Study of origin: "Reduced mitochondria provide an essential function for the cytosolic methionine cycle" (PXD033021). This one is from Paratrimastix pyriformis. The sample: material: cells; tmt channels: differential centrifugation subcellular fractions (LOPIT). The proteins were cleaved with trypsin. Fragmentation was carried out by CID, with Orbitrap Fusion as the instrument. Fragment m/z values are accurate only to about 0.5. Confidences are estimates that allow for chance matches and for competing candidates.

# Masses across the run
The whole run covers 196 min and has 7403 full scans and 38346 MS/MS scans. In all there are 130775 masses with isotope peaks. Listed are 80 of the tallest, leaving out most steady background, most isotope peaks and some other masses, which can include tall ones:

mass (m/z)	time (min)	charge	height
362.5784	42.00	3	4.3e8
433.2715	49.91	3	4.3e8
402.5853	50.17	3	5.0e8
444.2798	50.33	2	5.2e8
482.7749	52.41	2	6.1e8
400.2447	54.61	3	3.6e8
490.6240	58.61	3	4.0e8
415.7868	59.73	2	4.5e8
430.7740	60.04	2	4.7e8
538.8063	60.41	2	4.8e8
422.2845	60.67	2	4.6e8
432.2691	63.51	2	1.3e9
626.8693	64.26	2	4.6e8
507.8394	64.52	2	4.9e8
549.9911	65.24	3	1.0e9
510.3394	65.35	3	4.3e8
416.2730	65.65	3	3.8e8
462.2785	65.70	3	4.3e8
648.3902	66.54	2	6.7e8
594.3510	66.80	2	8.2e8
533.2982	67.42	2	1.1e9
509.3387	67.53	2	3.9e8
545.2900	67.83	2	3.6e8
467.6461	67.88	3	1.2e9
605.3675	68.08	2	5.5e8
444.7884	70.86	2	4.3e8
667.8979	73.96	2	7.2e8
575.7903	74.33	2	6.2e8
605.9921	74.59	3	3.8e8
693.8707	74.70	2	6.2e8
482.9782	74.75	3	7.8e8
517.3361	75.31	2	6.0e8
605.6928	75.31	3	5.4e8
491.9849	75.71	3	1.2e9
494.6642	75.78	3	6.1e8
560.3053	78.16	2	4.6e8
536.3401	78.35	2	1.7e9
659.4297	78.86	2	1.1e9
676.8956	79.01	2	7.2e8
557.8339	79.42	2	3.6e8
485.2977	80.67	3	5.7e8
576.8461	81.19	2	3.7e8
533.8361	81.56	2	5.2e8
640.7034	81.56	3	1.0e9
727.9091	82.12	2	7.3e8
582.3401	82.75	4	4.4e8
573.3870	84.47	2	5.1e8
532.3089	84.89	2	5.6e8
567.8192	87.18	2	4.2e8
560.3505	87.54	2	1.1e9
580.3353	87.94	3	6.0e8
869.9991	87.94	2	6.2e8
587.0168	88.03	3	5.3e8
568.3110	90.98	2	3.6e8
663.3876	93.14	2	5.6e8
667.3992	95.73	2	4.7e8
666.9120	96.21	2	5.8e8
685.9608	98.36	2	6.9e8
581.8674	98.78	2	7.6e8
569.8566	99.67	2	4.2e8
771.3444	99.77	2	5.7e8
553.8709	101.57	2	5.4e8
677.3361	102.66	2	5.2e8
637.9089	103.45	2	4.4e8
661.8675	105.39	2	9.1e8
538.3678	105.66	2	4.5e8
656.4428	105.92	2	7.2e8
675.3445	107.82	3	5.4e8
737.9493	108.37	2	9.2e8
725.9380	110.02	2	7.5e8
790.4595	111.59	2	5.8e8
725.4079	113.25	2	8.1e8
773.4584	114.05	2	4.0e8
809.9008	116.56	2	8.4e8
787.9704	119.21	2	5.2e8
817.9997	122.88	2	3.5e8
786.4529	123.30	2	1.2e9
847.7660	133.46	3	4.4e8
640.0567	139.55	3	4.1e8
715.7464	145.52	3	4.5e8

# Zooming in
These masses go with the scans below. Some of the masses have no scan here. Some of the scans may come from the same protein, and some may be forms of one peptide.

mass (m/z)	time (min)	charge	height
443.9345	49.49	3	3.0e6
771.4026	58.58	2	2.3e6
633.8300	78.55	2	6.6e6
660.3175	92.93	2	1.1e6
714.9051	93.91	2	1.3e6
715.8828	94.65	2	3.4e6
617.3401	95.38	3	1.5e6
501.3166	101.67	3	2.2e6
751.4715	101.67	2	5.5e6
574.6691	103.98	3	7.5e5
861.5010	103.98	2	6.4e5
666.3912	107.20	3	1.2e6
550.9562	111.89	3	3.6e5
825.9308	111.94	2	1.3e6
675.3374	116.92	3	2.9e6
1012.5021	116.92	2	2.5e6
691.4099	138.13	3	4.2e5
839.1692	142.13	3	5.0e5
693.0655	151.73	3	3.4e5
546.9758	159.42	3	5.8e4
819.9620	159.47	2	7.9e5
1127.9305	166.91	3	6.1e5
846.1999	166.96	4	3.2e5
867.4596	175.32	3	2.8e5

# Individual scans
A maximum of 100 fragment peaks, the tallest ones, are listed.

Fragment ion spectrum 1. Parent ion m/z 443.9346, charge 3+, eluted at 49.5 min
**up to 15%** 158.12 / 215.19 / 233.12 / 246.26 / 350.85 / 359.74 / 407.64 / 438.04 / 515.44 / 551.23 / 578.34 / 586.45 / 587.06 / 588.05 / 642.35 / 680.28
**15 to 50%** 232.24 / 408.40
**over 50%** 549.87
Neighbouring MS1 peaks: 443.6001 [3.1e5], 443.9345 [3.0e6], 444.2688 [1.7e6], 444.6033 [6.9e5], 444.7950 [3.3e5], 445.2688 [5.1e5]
Assigned peaks:
232.24: y_2
515.44: y_5
408.40: b_3++
549.87: b_6++
578.34: b_7++
215.19: y_2-NH3
438.04: parent-H2O+++
Candidate: [TMT6plex]-LK[TMT6plex]DAPDGR, favoured
From: formate--tetrahydrofolate ligase (PAPYR_5307, A0ABQ8UMU2), if the peptide is right

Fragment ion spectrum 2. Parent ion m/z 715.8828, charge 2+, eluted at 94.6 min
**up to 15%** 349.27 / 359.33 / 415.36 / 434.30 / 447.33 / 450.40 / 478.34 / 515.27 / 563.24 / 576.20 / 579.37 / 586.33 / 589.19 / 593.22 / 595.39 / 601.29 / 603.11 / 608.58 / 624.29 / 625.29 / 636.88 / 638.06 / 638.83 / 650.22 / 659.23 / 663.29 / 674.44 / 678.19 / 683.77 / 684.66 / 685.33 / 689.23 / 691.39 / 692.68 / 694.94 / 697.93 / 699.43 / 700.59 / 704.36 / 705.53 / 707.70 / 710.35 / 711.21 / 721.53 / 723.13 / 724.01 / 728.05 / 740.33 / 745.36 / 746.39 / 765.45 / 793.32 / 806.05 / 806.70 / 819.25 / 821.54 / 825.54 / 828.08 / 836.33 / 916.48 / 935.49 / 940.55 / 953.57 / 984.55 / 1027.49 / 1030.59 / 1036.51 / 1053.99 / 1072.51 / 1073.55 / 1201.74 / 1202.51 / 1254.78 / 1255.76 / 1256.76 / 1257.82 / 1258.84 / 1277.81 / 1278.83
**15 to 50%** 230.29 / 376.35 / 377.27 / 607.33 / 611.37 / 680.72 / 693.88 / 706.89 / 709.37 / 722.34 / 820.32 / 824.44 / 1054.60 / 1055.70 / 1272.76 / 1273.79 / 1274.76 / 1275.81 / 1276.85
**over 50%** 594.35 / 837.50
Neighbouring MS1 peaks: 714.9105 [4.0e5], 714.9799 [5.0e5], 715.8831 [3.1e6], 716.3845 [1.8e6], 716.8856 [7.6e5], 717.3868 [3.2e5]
Assigned peaks:
376.35: y_1
447.33: y_2
594.35: y_3
709.37: y_4
824.44: y_5
953.57: y_6
1054.60: y_7
377.27: b_1
478.34: b_2
607.33: b_3
722.34: b_4
837.50: b_5
984.55: b_6
691.39: y_4-H2O
935.49: y_6-H2O
1036.51: y_7-H2O
704.36: b_4-H2O
349.27: a_1
450.40: a_2
579.37: a_3
1027.49: a_7
706.89: parent-H2O++
595.39: y_3 13C
705.53: b_4-H2O 13C
710.35: y_4 13C
825.54: y_5 13C
1055.70: y_7 13C
Candidate: [TMT6plex]-FTEDDFAK[TMT6plex], secure
From: Ras-related protein Rab-28 (PAPYR_3924, A0ABQ8UQ85)

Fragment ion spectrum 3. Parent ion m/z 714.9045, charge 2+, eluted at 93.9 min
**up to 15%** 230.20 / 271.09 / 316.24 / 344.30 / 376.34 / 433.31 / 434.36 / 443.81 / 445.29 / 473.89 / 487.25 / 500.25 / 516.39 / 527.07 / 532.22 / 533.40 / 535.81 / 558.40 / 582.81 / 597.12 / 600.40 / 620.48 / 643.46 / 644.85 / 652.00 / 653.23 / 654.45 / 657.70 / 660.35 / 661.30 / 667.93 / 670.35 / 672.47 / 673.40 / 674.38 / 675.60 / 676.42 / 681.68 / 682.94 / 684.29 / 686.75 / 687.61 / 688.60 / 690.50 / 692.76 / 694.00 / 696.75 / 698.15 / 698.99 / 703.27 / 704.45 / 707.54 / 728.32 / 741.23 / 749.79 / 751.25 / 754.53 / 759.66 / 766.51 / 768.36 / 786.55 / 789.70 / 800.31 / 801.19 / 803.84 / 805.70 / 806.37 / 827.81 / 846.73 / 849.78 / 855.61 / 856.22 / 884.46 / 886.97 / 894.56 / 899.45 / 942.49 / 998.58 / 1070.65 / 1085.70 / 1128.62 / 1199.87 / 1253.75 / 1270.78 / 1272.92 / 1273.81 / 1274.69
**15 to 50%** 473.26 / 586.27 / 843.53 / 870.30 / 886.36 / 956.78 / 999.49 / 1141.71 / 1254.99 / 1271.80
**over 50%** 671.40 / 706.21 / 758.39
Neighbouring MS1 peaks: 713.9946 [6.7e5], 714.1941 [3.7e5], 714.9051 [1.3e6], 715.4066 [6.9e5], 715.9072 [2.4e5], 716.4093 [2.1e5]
Assigned peaks:
671.40: y_6
786.55: y_7
843.53: y_8
956.78: y_9
1085.70: y_10
344.30: b_1
473.26: b_2
586.27: b_3
643.46: b_4
758.39: b_5
886.36: b_6
999.49: b_7
1070.65: b_8
1141.71: b_9
1254.99: b_10
654.45: y_6-NH3
316.24: a_1
445.29: a_2
558.40: a_3
706.21: parent-H2O++
672.47: y_6 13C
Candidate: [TMT6plex]-NELGDQIAALR, secure
From: Uncharacterized protein (PAPYR_11323, A0ABQ8U871)

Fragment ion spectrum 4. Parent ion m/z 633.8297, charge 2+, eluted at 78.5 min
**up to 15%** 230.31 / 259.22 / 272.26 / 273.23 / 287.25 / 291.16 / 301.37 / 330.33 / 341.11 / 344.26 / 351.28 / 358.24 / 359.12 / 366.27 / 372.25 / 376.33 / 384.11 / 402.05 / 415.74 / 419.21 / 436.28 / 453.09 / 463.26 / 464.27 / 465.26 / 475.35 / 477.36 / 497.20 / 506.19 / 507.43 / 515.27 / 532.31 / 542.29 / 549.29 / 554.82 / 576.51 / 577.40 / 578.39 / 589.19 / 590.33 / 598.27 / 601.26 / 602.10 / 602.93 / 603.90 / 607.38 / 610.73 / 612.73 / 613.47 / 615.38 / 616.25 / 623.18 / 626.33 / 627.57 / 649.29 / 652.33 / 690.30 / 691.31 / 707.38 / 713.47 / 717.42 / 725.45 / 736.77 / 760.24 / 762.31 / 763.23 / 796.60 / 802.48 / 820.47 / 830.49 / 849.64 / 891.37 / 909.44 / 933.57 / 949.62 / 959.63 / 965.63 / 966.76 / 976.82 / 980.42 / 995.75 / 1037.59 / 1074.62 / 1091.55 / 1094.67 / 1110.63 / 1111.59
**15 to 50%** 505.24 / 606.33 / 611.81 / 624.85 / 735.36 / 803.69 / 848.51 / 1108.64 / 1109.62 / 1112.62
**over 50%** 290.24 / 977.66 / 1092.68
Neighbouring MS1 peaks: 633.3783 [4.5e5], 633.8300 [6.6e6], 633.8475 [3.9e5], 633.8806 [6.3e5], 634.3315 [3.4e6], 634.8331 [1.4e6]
Assigned peaks:
290.24: y_2
419.21: y_3
532.31: y_4
762.31: y_6
909.44: y_7
980.42: y_8
287.25: b_1
358.24: b_2
505.24: b_3
735.36: b_5
848.51: b_6
977.66: b_7
1092.68: b_8
273.23: y_2-NH3
515.27: y_4-NH3
615.38: y_5-H2O
717.42: b_5-H2O
830.49: b_6-H2O
1074.62: b_8-H2O
330.33: a_2
477.36: a_3
606.33: a_4
624.85: parent-H2O++
359.12: b_2 13C
506.19: b_3 13C
763.23: y_6 13C
849.64: b_6 13C
Candidate: [TMT6plex]-GAFETLEDR, secure
From: Cathepsin B (PAPYR_4851, A0ABQ8UJB0)

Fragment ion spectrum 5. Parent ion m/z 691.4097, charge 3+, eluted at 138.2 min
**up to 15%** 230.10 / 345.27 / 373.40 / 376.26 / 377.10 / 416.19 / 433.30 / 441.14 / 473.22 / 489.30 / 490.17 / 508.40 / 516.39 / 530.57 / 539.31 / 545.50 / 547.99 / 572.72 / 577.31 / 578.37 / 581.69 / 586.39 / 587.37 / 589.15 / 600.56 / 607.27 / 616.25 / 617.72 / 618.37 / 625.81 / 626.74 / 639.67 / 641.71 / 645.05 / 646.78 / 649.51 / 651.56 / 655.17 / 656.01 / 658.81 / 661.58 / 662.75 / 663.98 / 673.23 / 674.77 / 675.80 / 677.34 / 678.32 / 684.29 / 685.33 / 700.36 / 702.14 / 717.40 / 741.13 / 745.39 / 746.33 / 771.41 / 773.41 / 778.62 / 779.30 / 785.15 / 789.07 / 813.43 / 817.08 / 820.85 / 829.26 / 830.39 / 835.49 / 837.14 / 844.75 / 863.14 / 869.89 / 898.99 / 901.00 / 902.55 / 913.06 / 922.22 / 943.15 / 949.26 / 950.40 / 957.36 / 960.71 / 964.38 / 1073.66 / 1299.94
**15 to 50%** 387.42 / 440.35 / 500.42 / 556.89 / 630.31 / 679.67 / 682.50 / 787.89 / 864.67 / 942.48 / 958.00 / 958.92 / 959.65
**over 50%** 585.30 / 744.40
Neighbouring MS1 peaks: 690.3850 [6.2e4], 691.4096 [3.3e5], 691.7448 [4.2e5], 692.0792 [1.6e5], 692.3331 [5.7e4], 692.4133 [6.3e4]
Assigned peaks:
585.30: y_5
700.36: y_6
813.43: y_7
1073.66: y_9
1299.94: y_11
829.26: y_12++
864.67: y_13++
345.27: b_1
416.19: b_2
773.41: b_3
387.42: b_3++
500.42: b_5++
556.89: b_6++
630.31: b_7++
744.40: b_9++
787.89: b_10++
844.75: b_11++
901.00: b_12++
682.50: y_6-H2O
835.49: b_11-H2O++
586.39: y_5 13C
Candidate: [TMT6plex]-DAK[TMT6plex]PELFLDSLLPR, secure
From: DNA-dependent protein kinase catalytic subunit (PAPYR_1874, A0ABQ8USC9)

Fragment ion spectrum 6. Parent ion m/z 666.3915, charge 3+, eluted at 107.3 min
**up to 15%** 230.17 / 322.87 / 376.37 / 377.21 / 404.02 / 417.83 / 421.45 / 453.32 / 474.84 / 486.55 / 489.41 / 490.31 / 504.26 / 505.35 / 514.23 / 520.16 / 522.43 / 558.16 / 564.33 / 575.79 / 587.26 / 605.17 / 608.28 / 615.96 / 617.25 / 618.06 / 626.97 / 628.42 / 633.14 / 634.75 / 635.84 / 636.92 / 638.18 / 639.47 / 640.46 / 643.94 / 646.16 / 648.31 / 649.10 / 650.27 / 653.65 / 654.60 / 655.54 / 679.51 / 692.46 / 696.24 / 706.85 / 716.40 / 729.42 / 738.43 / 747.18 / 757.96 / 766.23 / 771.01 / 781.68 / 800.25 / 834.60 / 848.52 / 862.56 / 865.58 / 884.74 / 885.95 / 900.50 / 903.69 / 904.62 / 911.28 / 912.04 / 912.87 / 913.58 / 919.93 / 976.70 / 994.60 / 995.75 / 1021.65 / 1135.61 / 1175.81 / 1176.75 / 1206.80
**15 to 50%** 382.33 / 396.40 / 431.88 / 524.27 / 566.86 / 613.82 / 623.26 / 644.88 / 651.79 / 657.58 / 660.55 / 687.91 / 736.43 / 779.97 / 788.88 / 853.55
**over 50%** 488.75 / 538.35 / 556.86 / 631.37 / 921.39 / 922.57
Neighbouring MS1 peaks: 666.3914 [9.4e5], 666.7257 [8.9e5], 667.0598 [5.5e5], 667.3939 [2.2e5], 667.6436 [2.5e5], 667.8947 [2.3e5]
Assigned peaks:
522.43: y_4
623.26: y_5
736.43: y_6
865.58: y_7
922.57: y_8
1021.65: y_9
1135.61: y_10
1206.80: y_11
396.40: b_3++
431.88: b_4++
976.70: b_5
488.75: b_5++
538.35: b_6++
566.86: b_7++
631.37: b_8++
687.91: b_9++
738.43: b_10++
788.88: b_11++
912.04: b_13++
729.42: b_10-H2O++
779.97: b_11-H2O++
853.55: b_12-H2O++
862.56: b_4 or b_12++
660.55: parent-H2O+++
Candidate: [TMT6plex]-K[TMT6plex]GFANVGEITTFVR, secure
From: DNA-directed RNA polymerase III subunit RPC6 (PAPYR_2943, A0ABQ8UQY9)

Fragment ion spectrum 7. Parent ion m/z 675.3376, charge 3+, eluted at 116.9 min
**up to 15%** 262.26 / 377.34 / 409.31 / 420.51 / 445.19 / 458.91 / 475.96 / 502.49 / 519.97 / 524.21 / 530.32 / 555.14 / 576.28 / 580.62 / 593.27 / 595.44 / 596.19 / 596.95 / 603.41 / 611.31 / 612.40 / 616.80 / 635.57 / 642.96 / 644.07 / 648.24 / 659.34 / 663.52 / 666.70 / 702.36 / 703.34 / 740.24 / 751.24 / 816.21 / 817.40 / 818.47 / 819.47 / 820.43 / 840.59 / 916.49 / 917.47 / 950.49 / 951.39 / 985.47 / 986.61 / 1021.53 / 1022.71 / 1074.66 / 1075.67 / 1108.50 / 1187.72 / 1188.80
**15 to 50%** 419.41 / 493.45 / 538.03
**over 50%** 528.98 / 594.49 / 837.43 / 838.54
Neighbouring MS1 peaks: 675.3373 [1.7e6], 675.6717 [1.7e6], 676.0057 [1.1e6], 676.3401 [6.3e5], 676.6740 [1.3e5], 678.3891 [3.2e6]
Assigned peaks:
262.26: y_2
524.21: y_4
611.31: y_5
740.24: y_6
837.43: y_7
419.41: y_7++
950.49: y_8
475.96: y_8++
1108.50: y_10
603.41: b_3
817.40: b_5
458.91: b_6++
1074.66: b_8
538.03: b_8++
1187.72: b_9
594.49: b_9++
642.96: b_10++
985.47: b_7-H2O
493.45: b_7-H2O++
528.98: b_8-H2O++
502.49: y_9-H2O++ or b_7++
612.40: y_5 13C
818.47: b_5 13C
838.54: y_7 13C
951.39: y_8 13C
986.61: b_7-H2O 13C
1075.67: b_8 13C
Candidate: [TMT6plex]-QMNVDVSAIPESFDSR, secure
From: Cathepsin B (PAPYR_4851, A0ABQ8UJB0)

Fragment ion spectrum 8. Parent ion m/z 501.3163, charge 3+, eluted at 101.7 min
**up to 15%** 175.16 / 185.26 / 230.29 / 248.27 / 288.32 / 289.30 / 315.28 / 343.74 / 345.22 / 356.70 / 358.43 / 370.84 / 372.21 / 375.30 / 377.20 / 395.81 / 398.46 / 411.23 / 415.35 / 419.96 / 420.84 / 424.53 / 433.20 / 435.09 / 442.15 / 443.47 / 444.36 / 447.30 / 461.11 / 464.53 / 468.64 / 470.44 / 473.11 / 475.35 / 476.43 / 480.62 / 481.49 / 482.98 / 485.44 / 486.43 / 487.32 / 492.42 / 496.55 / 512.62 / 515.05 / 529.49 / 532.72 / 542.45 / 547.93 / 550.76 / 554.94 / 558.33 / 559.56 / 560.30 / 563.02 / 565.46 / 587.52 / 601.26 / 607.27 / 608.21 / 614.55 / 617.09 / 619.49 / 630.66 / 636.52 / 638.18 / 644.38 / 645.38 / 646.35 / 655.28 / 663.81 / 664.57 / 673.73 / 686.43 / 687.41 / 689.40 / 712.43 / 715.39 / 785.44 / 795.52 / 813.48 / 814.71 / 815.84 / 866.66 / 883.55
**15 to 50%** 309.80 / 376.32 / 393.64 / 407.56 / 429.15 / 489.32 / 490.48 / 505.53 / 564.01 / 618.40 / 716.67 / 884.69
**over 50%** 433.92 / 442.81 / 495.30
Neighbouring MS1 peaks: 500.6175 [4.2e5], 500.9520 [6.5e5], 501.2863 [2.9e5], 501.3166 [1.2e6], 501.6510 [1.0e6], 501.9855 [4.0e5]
Assigned peaks:
376.32: y_1
505.53: y_2
618.40: y_3
309.80: y_3++
345.22: y_4++
542.45: b_3
712.43: b_5
813.48: b_6
407.56: b_6++
884.69: b_7
442.81: b_7++
564.01: b_9++
487.32: y_2-H2O
398.46: b_6-H2O++
433.92: b_7-H2O++
490.48: b_8-H2O++
554.94: b_9-H2O++
495.30: parent-H2O+++
377.20: y_1 13C
619.49: y_3 13C
Candidate: [TMT6plex]-IAQLGTAIEK[TMT6plex], secure
From: Nitroreductase family protein (PAPYR_8717, A0ABQ8UFL9)

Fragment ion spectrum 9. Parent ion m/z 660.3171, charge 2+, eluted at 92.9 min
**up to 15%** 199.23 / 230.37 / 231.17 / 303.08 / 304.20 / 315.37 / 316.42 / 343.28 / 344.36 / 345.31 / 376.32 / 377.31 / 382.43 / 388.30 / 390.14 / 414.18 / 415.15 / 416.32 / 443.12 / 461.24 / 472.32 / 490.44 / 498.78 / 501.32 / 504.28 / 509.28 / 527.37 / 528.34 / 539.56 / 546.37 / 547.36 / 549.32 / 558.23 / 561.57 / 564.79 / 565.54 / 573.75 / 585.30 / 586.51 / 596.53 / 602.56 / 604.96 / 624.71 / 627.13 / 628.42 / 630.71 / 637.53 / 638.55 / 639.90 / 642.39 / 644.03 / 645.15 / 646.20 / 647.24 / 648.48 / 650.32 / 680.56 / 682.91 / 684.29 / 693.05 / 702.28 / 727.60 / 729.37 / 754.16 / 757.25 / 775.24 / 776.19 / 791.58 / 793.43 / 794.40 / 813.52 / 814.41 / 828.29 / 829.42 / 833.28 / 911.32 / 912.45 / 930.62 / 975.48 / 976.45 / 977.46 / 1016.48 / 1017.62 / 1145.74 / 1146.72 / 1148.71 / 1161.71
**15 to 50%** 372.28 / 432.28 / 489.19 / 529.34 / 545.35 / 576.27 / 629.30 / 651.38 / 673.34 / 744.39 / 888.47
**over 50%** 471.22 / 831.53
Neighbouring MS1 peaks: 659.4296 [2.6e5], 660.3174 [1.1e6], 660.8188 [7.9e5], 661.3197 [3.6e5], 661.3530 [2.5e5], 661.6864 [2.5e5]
Assigned peaks:
304.20: y_2
432.28: y_3
545.35: y_4
673.34: y_5
744.39: y_6
831.53: y_7
416.32: y_7++
930.62: y_8
1017.62: y_9
509.28: y_9++
573.75: y_10++
303.08: b_2
390.14: b_3
489.19: b_4
576.27: b_5
647.24: b_6
888.47: b_8
1016.48: b_9
414.18: y_3-H2O
527.37: y_4-H2O
813.52: y_7-H2O
912.45: y_8-H2O
372.28: b_3-H2O
471.22: b_4-H2O
558.23: b_5-H2O
629.30: b_6-H2O
651.38: parent-H2O++
472.32: b_4-H2O 13C
546.37: y_4 13C
Candidate: [Acetyl]-MESVSAQIQER, secure
From: DNA-directed RNA polymerase III subunit RPC6 (PAPYR_2943, A0ABQ8UQY9)

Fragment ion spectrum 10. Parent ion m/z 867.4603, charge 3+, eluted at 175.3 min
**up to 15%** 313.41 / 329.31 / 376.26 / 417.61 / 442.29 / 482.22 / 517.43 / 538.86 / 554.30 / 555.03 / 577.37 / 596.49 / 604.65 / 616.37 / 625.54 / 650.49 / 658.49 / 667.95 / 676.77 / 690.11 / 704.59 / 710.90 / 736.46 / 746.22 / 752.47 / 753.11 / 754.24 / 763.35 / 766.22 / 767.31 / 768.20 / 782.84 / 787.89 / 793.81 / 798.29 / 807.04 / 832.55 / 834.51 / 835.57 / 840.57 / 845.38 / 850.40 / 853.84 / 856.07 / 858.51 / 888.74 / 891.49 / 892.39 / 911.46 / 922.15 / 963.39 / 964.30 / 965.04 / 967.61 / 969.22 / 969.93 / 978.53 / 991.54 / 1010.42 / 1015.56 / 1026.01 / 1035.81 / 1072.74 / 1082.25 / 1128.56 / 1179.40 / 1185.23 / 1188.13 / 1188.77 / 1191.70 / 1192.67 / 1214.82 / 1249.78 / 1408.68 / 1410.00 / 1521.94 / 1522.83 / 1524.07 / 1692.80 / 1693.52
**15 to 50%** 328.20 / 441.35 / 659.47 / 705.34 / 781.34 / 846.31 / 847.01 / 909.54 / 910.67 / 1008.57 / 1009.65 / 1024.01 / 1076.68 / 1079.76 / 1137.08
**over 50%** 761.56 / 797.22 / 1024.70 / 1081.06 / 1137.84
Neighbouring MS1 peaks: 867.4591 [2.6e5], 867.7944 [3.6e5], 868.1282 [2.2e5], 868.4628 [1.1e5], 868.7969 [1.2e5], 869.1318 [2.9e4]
Assigned peaks:
328.20: y_3
441.35: y_4
554.30: y_5
781.34: y_7
909.54: y_8
1008.57: y_9
1079.76: y_10
1249.78: y_12
625.54: y_12++
517.43: b_3
616.37: b_4
834.51: b_6
963.39: b_7
482.22: b_7++
1076.68: b_8
538.86: b_8++
1191.70: b_9
1408.68: b_11
1521.94: b_12
761.56: b_12++
797.22: b_13++
846.31: b_14++
967.61: b_16++
1024.01: b_17++
1137.08: b_19++
1188.13: b_20++
891.49: y_8-H2O
991.54: y_9-NH3
442.29: y_4 13C
835.57: b_6 13C
1009.65: y_9 13C
Candidate: [TMT6plex]-EASVFAELDC[Carbamidomethyl]GLAVQNLLLTAH, secure
From: Nitroreductase family protein (PAPYR_8717, A0ABQ8UFL9)

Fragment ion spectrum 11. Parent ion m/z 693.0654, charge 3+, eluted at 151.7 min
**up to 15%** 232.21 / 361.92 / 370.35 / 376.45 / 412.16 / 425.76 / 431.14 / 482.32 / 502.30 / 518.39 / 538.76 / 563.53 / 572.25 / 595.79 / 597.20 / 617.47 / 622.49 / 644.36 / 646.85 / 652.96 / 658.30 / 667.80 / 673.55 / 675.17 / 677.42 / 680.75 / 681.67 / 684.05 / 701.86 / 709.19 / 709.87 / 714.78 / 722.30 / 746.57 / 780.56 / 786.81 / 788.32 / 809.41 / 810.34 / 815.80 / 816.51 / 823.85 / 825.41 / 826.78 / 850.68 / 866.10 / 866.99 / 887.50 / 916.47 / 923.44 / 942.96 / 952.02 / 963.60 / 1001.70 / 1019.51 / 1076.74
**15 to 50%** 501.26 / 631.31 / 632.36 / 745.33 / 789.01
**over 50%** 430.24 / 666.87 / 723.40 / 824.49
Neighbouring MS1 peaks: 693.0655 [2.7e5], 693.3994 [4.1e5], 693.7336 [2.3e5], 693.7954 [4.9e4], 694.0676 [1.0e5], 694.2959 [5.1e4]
Assigned peaks:
430.24: y_4
501.26: y_5
632.36: y_6
745.33: y_7
816.51: y_8
887.50: y_9
425.76: b_5++
482.32: b_6++
595.79: b_8++
631.31: b_9++
666.87: b_10++
723.40: b_11++
789.01: b_12++
824.49: b_13++
431.14: y_4 13C
502.30: y_5 13C
Candidate: [TMT6plex]-HLIEQLLNAALMAPSAR, secure
From: Nitroreductase family protein (PAPYR_8717, A0ABQ8UFL9)

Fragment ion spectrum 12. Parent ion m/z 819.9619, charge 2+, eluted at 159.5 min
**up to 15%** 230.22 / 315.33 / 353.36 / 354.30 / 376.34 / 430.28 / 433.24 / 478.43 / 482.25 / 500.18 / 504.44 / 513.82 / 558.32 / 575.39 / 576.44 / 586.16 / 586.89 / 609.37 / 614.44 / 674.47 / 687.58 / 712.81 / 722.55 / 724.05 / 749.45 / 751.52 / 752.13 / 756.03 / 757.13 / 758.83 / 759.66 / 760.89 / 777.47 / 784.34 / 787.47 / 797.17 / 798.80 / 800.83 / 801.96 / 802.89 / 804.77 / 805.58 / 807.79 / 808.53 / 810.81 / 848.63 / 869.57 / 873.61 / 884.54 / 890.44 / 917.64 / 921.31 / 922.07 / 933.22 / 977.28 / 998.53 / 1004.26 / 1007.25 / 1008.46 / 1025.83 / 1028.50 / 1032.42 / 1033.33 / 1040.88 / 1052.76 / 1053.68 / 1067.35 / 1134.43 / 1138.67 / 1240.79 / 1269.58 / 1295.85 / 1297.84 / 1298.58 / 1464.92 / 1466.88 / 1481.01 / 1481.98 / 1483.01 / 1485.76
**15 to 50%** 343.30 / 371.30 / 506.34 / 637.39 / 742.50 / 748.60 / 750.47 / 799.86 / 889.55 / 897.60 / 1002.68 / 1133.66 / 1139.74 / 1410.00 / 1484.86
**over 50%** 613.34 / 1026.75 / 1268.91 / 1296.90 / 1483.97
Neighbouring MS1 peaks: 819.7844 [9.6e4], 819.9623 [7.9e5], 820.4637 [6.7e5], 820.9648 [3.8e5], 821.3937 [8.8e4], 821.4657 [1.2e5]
Assigned peaks:
371.30: y_3
613.34: y_5
742.50: y_6
889.55: y_7
1002.68: y_8
1133.66: y_9
1296.90: y_10
343.30: b_1
506.34: b_2
637.39: b_3
750.47: b_4
897.60: b_5
1026.75: b_6
1139.74: b_7
1268.91: b_8
1464.92: b_10
353.36: y_3-H2O
354.30: y_3-NH3
482.25: y_4-H2O
315.33: a_1
478.43: a_2
609.37: a_3
722.55: a_4
869.57: a_5
1240.79: a_8
614.44: y_5 13C
751.52: b_4 13C
890.44: y_7 13C
1297.84: y_10 13C
Candidate: [TMT6plex]-LYMLFELEPVR, secure
From: DNA-directed RNA polymerase III subunit RPC6 (PAPYR_2943, A0ABQ8UQY9)

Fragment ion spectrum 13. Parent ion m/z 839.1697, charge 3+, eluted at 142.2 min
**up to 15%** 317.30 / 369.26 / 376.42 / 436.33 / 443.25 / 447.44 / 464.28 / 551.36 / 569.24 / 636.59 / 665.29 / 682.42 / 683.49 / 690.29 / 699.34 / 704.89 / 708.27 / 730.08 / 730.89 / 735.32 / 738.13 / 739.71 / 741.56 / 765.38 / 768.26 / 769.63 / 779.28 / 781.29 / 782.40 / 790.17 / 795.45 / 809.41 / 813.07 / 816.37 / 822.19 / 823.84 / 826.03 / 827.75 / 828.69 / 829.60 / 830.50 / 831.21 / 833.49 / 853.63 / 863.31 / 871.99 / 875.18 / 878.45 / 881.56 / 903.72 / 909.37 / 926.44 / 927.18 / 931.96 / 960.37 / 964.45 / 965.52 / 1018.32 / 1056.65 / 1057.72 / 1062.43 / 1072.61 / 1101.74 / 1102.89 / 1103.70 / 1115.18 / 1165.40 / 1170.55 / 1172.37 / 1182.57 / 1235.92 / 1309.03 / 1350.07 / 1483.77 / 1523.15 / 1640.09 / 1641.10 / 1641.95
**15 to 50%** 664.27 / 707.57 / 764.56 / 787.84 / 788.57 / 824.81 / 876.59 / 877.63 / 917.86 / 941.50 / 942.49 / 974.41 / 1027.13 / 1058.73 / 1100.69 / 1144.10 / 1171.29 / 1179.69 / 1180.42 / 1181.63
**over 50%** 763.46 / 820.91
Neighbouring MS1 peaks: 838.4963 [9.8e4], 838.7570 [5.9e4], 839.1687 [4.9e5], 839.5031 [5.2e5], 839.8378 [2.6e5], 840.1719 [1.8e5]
Assigned peaks:
569.24: y_5
682.42: y_6
769.63: y_7
941.50: y_9
1056.65: y_10
707.57: y_11++
1640.09: y_13
820.91: y_13++
317.30: b_1
464.28: b_2
664.27: b_4
763.46: b_5
876.59: b_6
1102.89: b_8
787.84: b_10++
1171.29: b_18++
829.60: b_11-H2O++
436.33: a_2
551.36: b_3 or y_5-H2O
917.86: b_13++ or y_15-H2O++
965.52: b_14-NH3++ or b_14-H2O++
974.41: b_14++ or y_16-H2O++
665.29: b_4 13C
764.56: b_5 13C
1057.72: y_10 13C
1103.70: b_8 13C
Candidate: [TMT6plex]-SFSLVLPEK[TMT6plex]DTASLPALLR, secure
From: Multiple exostoses 1 (PAPYR_2453, A0ABQ8UR67)

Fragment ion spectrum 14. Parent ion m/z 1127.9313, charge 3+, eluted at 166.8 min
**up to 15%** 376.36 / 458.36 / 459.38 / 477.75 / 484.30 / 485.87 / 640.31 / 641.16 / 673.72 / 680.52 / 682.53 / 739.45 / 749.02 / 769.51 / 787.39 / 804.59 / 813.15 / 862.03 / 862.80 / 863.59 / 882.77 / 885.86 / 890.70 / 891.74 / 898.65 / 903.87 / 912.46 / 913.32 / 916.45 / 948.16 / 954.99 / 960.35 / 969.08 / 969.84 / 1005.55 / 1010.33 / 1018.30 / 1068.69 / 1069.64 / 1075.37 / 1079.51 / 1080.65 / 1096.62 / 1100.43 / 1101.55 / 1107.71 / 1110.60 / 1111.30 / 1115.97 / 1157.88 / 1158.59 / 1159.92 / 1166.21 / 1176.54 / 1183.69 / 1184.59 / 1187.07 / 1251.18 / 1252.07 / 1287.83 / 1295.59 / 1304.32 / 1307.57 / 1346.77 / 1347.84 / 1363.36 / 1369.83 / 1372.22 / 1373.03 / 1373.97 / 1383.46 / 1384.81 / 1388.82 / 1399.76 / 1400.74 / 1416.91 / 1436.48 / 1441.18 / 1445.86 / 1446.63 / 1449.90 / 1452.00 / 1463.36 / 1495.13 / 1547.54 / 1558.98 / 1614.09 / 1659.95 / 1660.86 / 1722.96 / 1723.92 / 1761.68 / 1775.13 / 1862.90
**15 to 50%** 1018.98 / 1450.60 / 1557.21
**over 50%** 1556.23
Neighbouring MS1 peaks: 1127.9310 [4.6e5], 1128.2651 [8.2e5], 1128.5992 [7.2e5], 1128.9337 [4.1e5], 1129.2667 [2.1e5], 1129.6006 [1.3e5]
Assigned peaks:
640.31: y_6
1068.69: y_10
1183.69: y_11
1346.77: y_12
1445.86: y_13
1558.98: y_14
1659.95: y_15
1158.59: y_21++
458.36: b_2
804.59: b_12++
1722.96: b_13
862.03: b_13++
969.08: b_15++
1157.88: b_18++
1307.57: b_21++
1372.22: b_22++
1449.90: b_24++
1556.23: b_26++
960.35: b_15-H2O++
1018.98: b_16++ or y_27+++
641.16: y_6 13C
1069.64: y_10 13C
1184.59: y_11 13C
1347.84: y_12 13C
1660.86: y_15 13C
Candidate: [TMT6plex]-VELRPENVQSILDTLVYDGEIEGVPDPR, secure
From: DNA-directed RNA polymerase III subunit RPC6 (PAPYR_2943, A0ABQ8UQY9)

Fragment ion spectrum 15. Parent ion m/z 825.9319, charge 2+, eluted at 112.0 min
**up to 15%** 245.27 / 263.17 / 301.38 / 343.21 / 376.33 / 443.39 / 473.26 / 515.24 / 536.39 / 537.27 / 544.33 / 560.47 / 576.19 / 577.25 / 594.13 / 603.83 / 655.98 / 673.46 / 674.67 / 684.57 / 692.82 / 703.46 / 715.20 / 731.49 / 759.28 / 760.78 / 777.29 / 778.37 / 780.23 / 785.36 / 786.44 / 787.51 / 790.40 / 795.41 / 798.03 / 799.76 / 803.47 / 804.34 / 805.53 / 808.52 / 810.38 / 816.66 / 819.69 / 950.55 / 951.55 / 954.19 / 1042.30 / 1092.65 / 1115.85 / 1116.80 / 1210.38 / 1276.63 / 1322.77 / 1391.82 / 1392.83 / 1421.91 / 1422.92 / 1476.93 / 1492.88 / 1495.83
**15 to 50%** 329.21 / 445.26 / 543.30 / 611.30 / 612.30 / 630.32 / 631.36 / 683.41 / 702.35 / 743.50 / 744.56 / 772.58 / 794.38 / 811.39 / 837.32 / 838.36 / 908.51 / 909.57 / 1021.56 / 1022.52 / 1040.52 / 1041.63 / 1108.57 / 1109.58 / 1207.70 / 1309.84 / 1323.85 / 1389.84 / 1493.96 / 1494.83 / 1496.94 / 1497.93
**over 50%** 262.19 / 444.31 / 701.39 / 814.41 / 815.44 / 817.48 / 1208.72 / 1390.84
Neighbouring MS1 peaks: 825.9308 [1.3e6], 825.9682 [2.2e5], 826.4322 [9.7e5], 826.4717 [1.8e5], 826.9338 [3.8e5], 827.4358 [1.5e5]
Relative to scan 7, the neutral mass is about 373.14 Da lighter. The peaks in common include that scan's y_2, y_5, y_7, y_8 and y_10. Shifted by that mass: scan 7's b_5 to 444.31 (b_2 here), b_8 to 701.39 (b_5 here), b_9 to 814.41 (b_6 here).
Assigned peaks:
262.19: y_2
611.30: y_5
837.32: y_7
950.55: y_8
1021.56: y_9
1108.57: y_10
1207.70: y_11
1322.77: y_12
329.21: b_1
444.31: b_2
543.30: b_3
630.32: b_4
701.39: b_5
814.41: b_6
1040.52: b_8
1389.84: b_11
1476.93: b_12
245.27: y_2-NH3
594.13: y_5-NH3
683.41: b_5-H2O
1022.52: b_8-H2O
1109.58: b_9-H2O
301.38: a_1
515.24: a_3
673.46: a_5
445.26: b_2 13C
544.33: b_3 13C
631.36: b_4 13C
702.35: b_5 13C
Candidate: [TMT6plex]-VDVSAIPESFDSR, secure
From: Cathepsin B (PAPYR_4851, A0ABQ8UJB0)

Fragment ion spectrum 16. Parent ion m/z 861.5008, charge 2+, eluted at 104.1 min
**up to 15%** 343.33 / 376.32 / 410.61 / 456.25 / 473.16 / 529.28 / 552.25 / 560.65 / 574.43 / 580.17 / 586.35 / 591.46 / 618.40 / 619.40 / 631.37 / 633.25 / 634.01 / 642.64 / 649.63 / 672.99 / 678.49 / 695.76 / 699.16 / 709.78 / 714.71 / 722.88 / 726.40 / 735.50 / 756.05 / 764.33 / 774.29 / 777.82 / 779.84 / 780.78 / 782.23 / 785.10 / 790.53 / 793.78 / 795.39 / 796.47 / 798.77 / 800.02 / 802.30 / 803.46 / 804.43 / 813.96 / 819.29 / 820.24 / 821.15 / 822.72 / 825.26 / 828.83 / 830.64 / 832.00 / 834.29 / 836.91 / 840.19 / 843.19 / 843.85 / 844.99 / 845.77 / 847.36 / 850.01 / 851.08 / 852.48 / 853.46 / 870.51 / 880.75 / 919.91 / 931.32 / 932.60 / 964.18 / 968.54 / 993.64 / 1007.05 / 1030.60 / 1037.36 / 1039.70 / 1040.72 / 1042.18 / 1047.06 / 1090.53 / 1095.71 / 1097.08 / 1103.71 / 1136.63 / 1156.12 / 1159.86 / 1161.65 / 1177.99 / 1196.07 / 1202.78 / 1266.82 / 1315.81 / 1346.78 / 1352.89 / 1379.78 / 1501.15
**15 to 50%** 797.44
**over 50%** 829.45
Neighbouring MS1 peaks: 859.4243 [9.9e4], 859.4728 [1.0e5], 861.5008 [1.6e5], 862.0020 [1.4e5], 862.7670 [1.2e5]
Assigned peaks:
376.32: y_1
586.35: y_3
1103.71: y_8
552.25: y_8++
343.33: b_1
456.25: b_2
619.40: b_3
932.60: b_6
1136.63: b_8
591.46: a_3
852.48: parent-H2O++
Candidate: [TMT6plex]-LLYPSEGM[Oxidation]PIK[TMT6plex], probable
From: formate--tetrahydrofolate ligase (PAPYR_5307, A0ABQ8UMU2)

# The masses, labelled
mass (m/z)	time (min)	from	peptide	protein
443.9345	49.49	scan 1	[TMT6plex]-LK[TMT6plex]DAPDGR (uncertain)	formate--tetrahydrofolate ligase (A0ABQ8UMU2), if the peptide is right
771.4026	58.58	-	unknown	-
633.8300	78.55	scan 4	[TMT6plex]-GAFETLEDR	Cathepsin B (A0ABQ8UJB0)
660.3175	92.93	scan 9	[Acetyl]-MESVSAQIQER	DNA-directed RNA polymerase III subunit RPC6 (A0ABQ8UQY9)
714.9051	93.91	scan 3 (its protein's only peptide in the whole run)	[TMT6plex]-NELGDQIAALR	Uncharacterized protein (A0ABQ8U871) (rests on one peptide)
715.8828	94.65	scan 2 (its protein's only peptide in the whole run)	[TMT6plex]-FTEDDFAK[TMT6plex]	Ras-related protein Rab-28 (A0ABQ8UQ85) (rests on one peptide)
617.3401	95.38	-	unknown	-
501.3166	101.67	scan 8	[TMT6plex]-IAQLGTAIEK[TMT6plex]	Nitroreductase family protein (A0ABQ8UFL9)
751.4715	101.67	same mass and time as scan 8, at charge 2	[TMT6plex]-IAQLGTAIEK[TMT6plex]	Nitroreductase family protein (A0ABQ8UFL9)
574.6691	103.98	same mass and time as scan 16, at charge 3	[TMT6plex]-LLYPSEGM[Oxidation]PIK[TMT6plex]	formate--tetrahydrofolate ligase (A0ABQ8UMU2)
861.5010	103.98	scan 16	[TMT6plex]-LLYPSEGM[Oxidation]PIK[TMT6plex]	formate--tetrahydrofolate ligase (A0ABQ8UMU2)
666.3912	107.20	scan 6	[TMT6plex]-K[TMT6plex]GFANVGEITTFVR	DNA-directed RNA polymerase III subunit RPC6 (A0ABQ8UQY9)
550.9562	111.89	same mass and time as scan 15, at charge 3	[TMT6plex]-VDVSAIPESFDSR	Cathepsin B (A0ABQ8UJB0)
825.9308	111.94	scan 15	[TMT6plex]-VDVSAIPESFDSR	Cathepsin B (A0ABQ8UJB0)
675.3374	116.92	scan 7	[TMT6plex]-QMNVDVSAIPESFDSR	Cathepsin B (A0ABQ8UJB0)
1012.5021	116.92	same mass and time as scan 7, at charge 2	[TMT6plex]-QMNVDVSAIPESFDSR	Cathepsin B (A0ABQ8UJB0)
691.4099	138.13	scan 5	[TMT6plex]-DAK[TMT6plex]PELFLDSLLPR	DNA-dependent protein kinase catalytic subunit (A0ABQ8USC9)
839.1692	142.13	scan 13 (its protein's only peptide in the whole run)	[TMT6plex]-SFSLVLPEK[TMT6plex]DTASLPALLR	Multiple exostoses 1 (A0ABQ8UR67) (rests on one peptide)
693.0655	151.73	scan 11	[TMT6plex]-HLIEQLLNAALMAPSAR	Nitroreductase family protein (A0ABQ8UFL9)
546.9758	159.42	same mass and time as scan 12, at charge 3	[TMT6plex]-LYMLFELEPVR	DNA-directed RNA polymerase III subunit RPC6 (A0ABQ8UQY9)
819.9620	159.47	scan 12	[TMT6plex]-LYMLFELEPVR	DNA-directed RNA polymerase III subunit RPC6 (A0ABQ8UQY9)
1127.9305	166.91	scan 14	[TMT6plex]-VELRPENVQSILDTLVYDGEIEGVPDPR	DNA-directed RNA polymerase III subunit RPC6 (A0ABQ8UQY9)
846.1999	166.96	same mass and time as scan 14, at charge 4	[TMT6plex]-VELRPENVQSILDTLVYDGEIEGVPDPR	DNA-directed RNA polymerase III subunit RPC6 (A0ABQ8UQY9)
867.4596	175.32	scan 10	[TMT6plex]-EASVFAELDC[Carbamidomethyl]GLAVQNLLLTAH	Nitroreductase family protein (A0ABQ8UFL9)

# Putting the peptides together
- Scans 4, 7 and 15: 3 peptides of Cathepsin B (PAPYR_4851, A0ABQ8UJB0). These scans cover residues 65-80 and 106-114 of its 308 residues.
- Scans 6, 9, 12 and 14: 4 peptides of DNA-directed RNA polymerase III subunit RPC6 (PAPYR_2943, A0ABQ8UQY9). These scans cover residues 1-11, 138-148, 177-190 and 197-224 of its 295 residues.
- Scans 8, 10 and 11: 3 peptides of Nitroreductase family protein (PAPYR_8717, A0ABQ8UFL9). These scans cover residues 80-96, 112-121 and 156-177 of its 239 residues.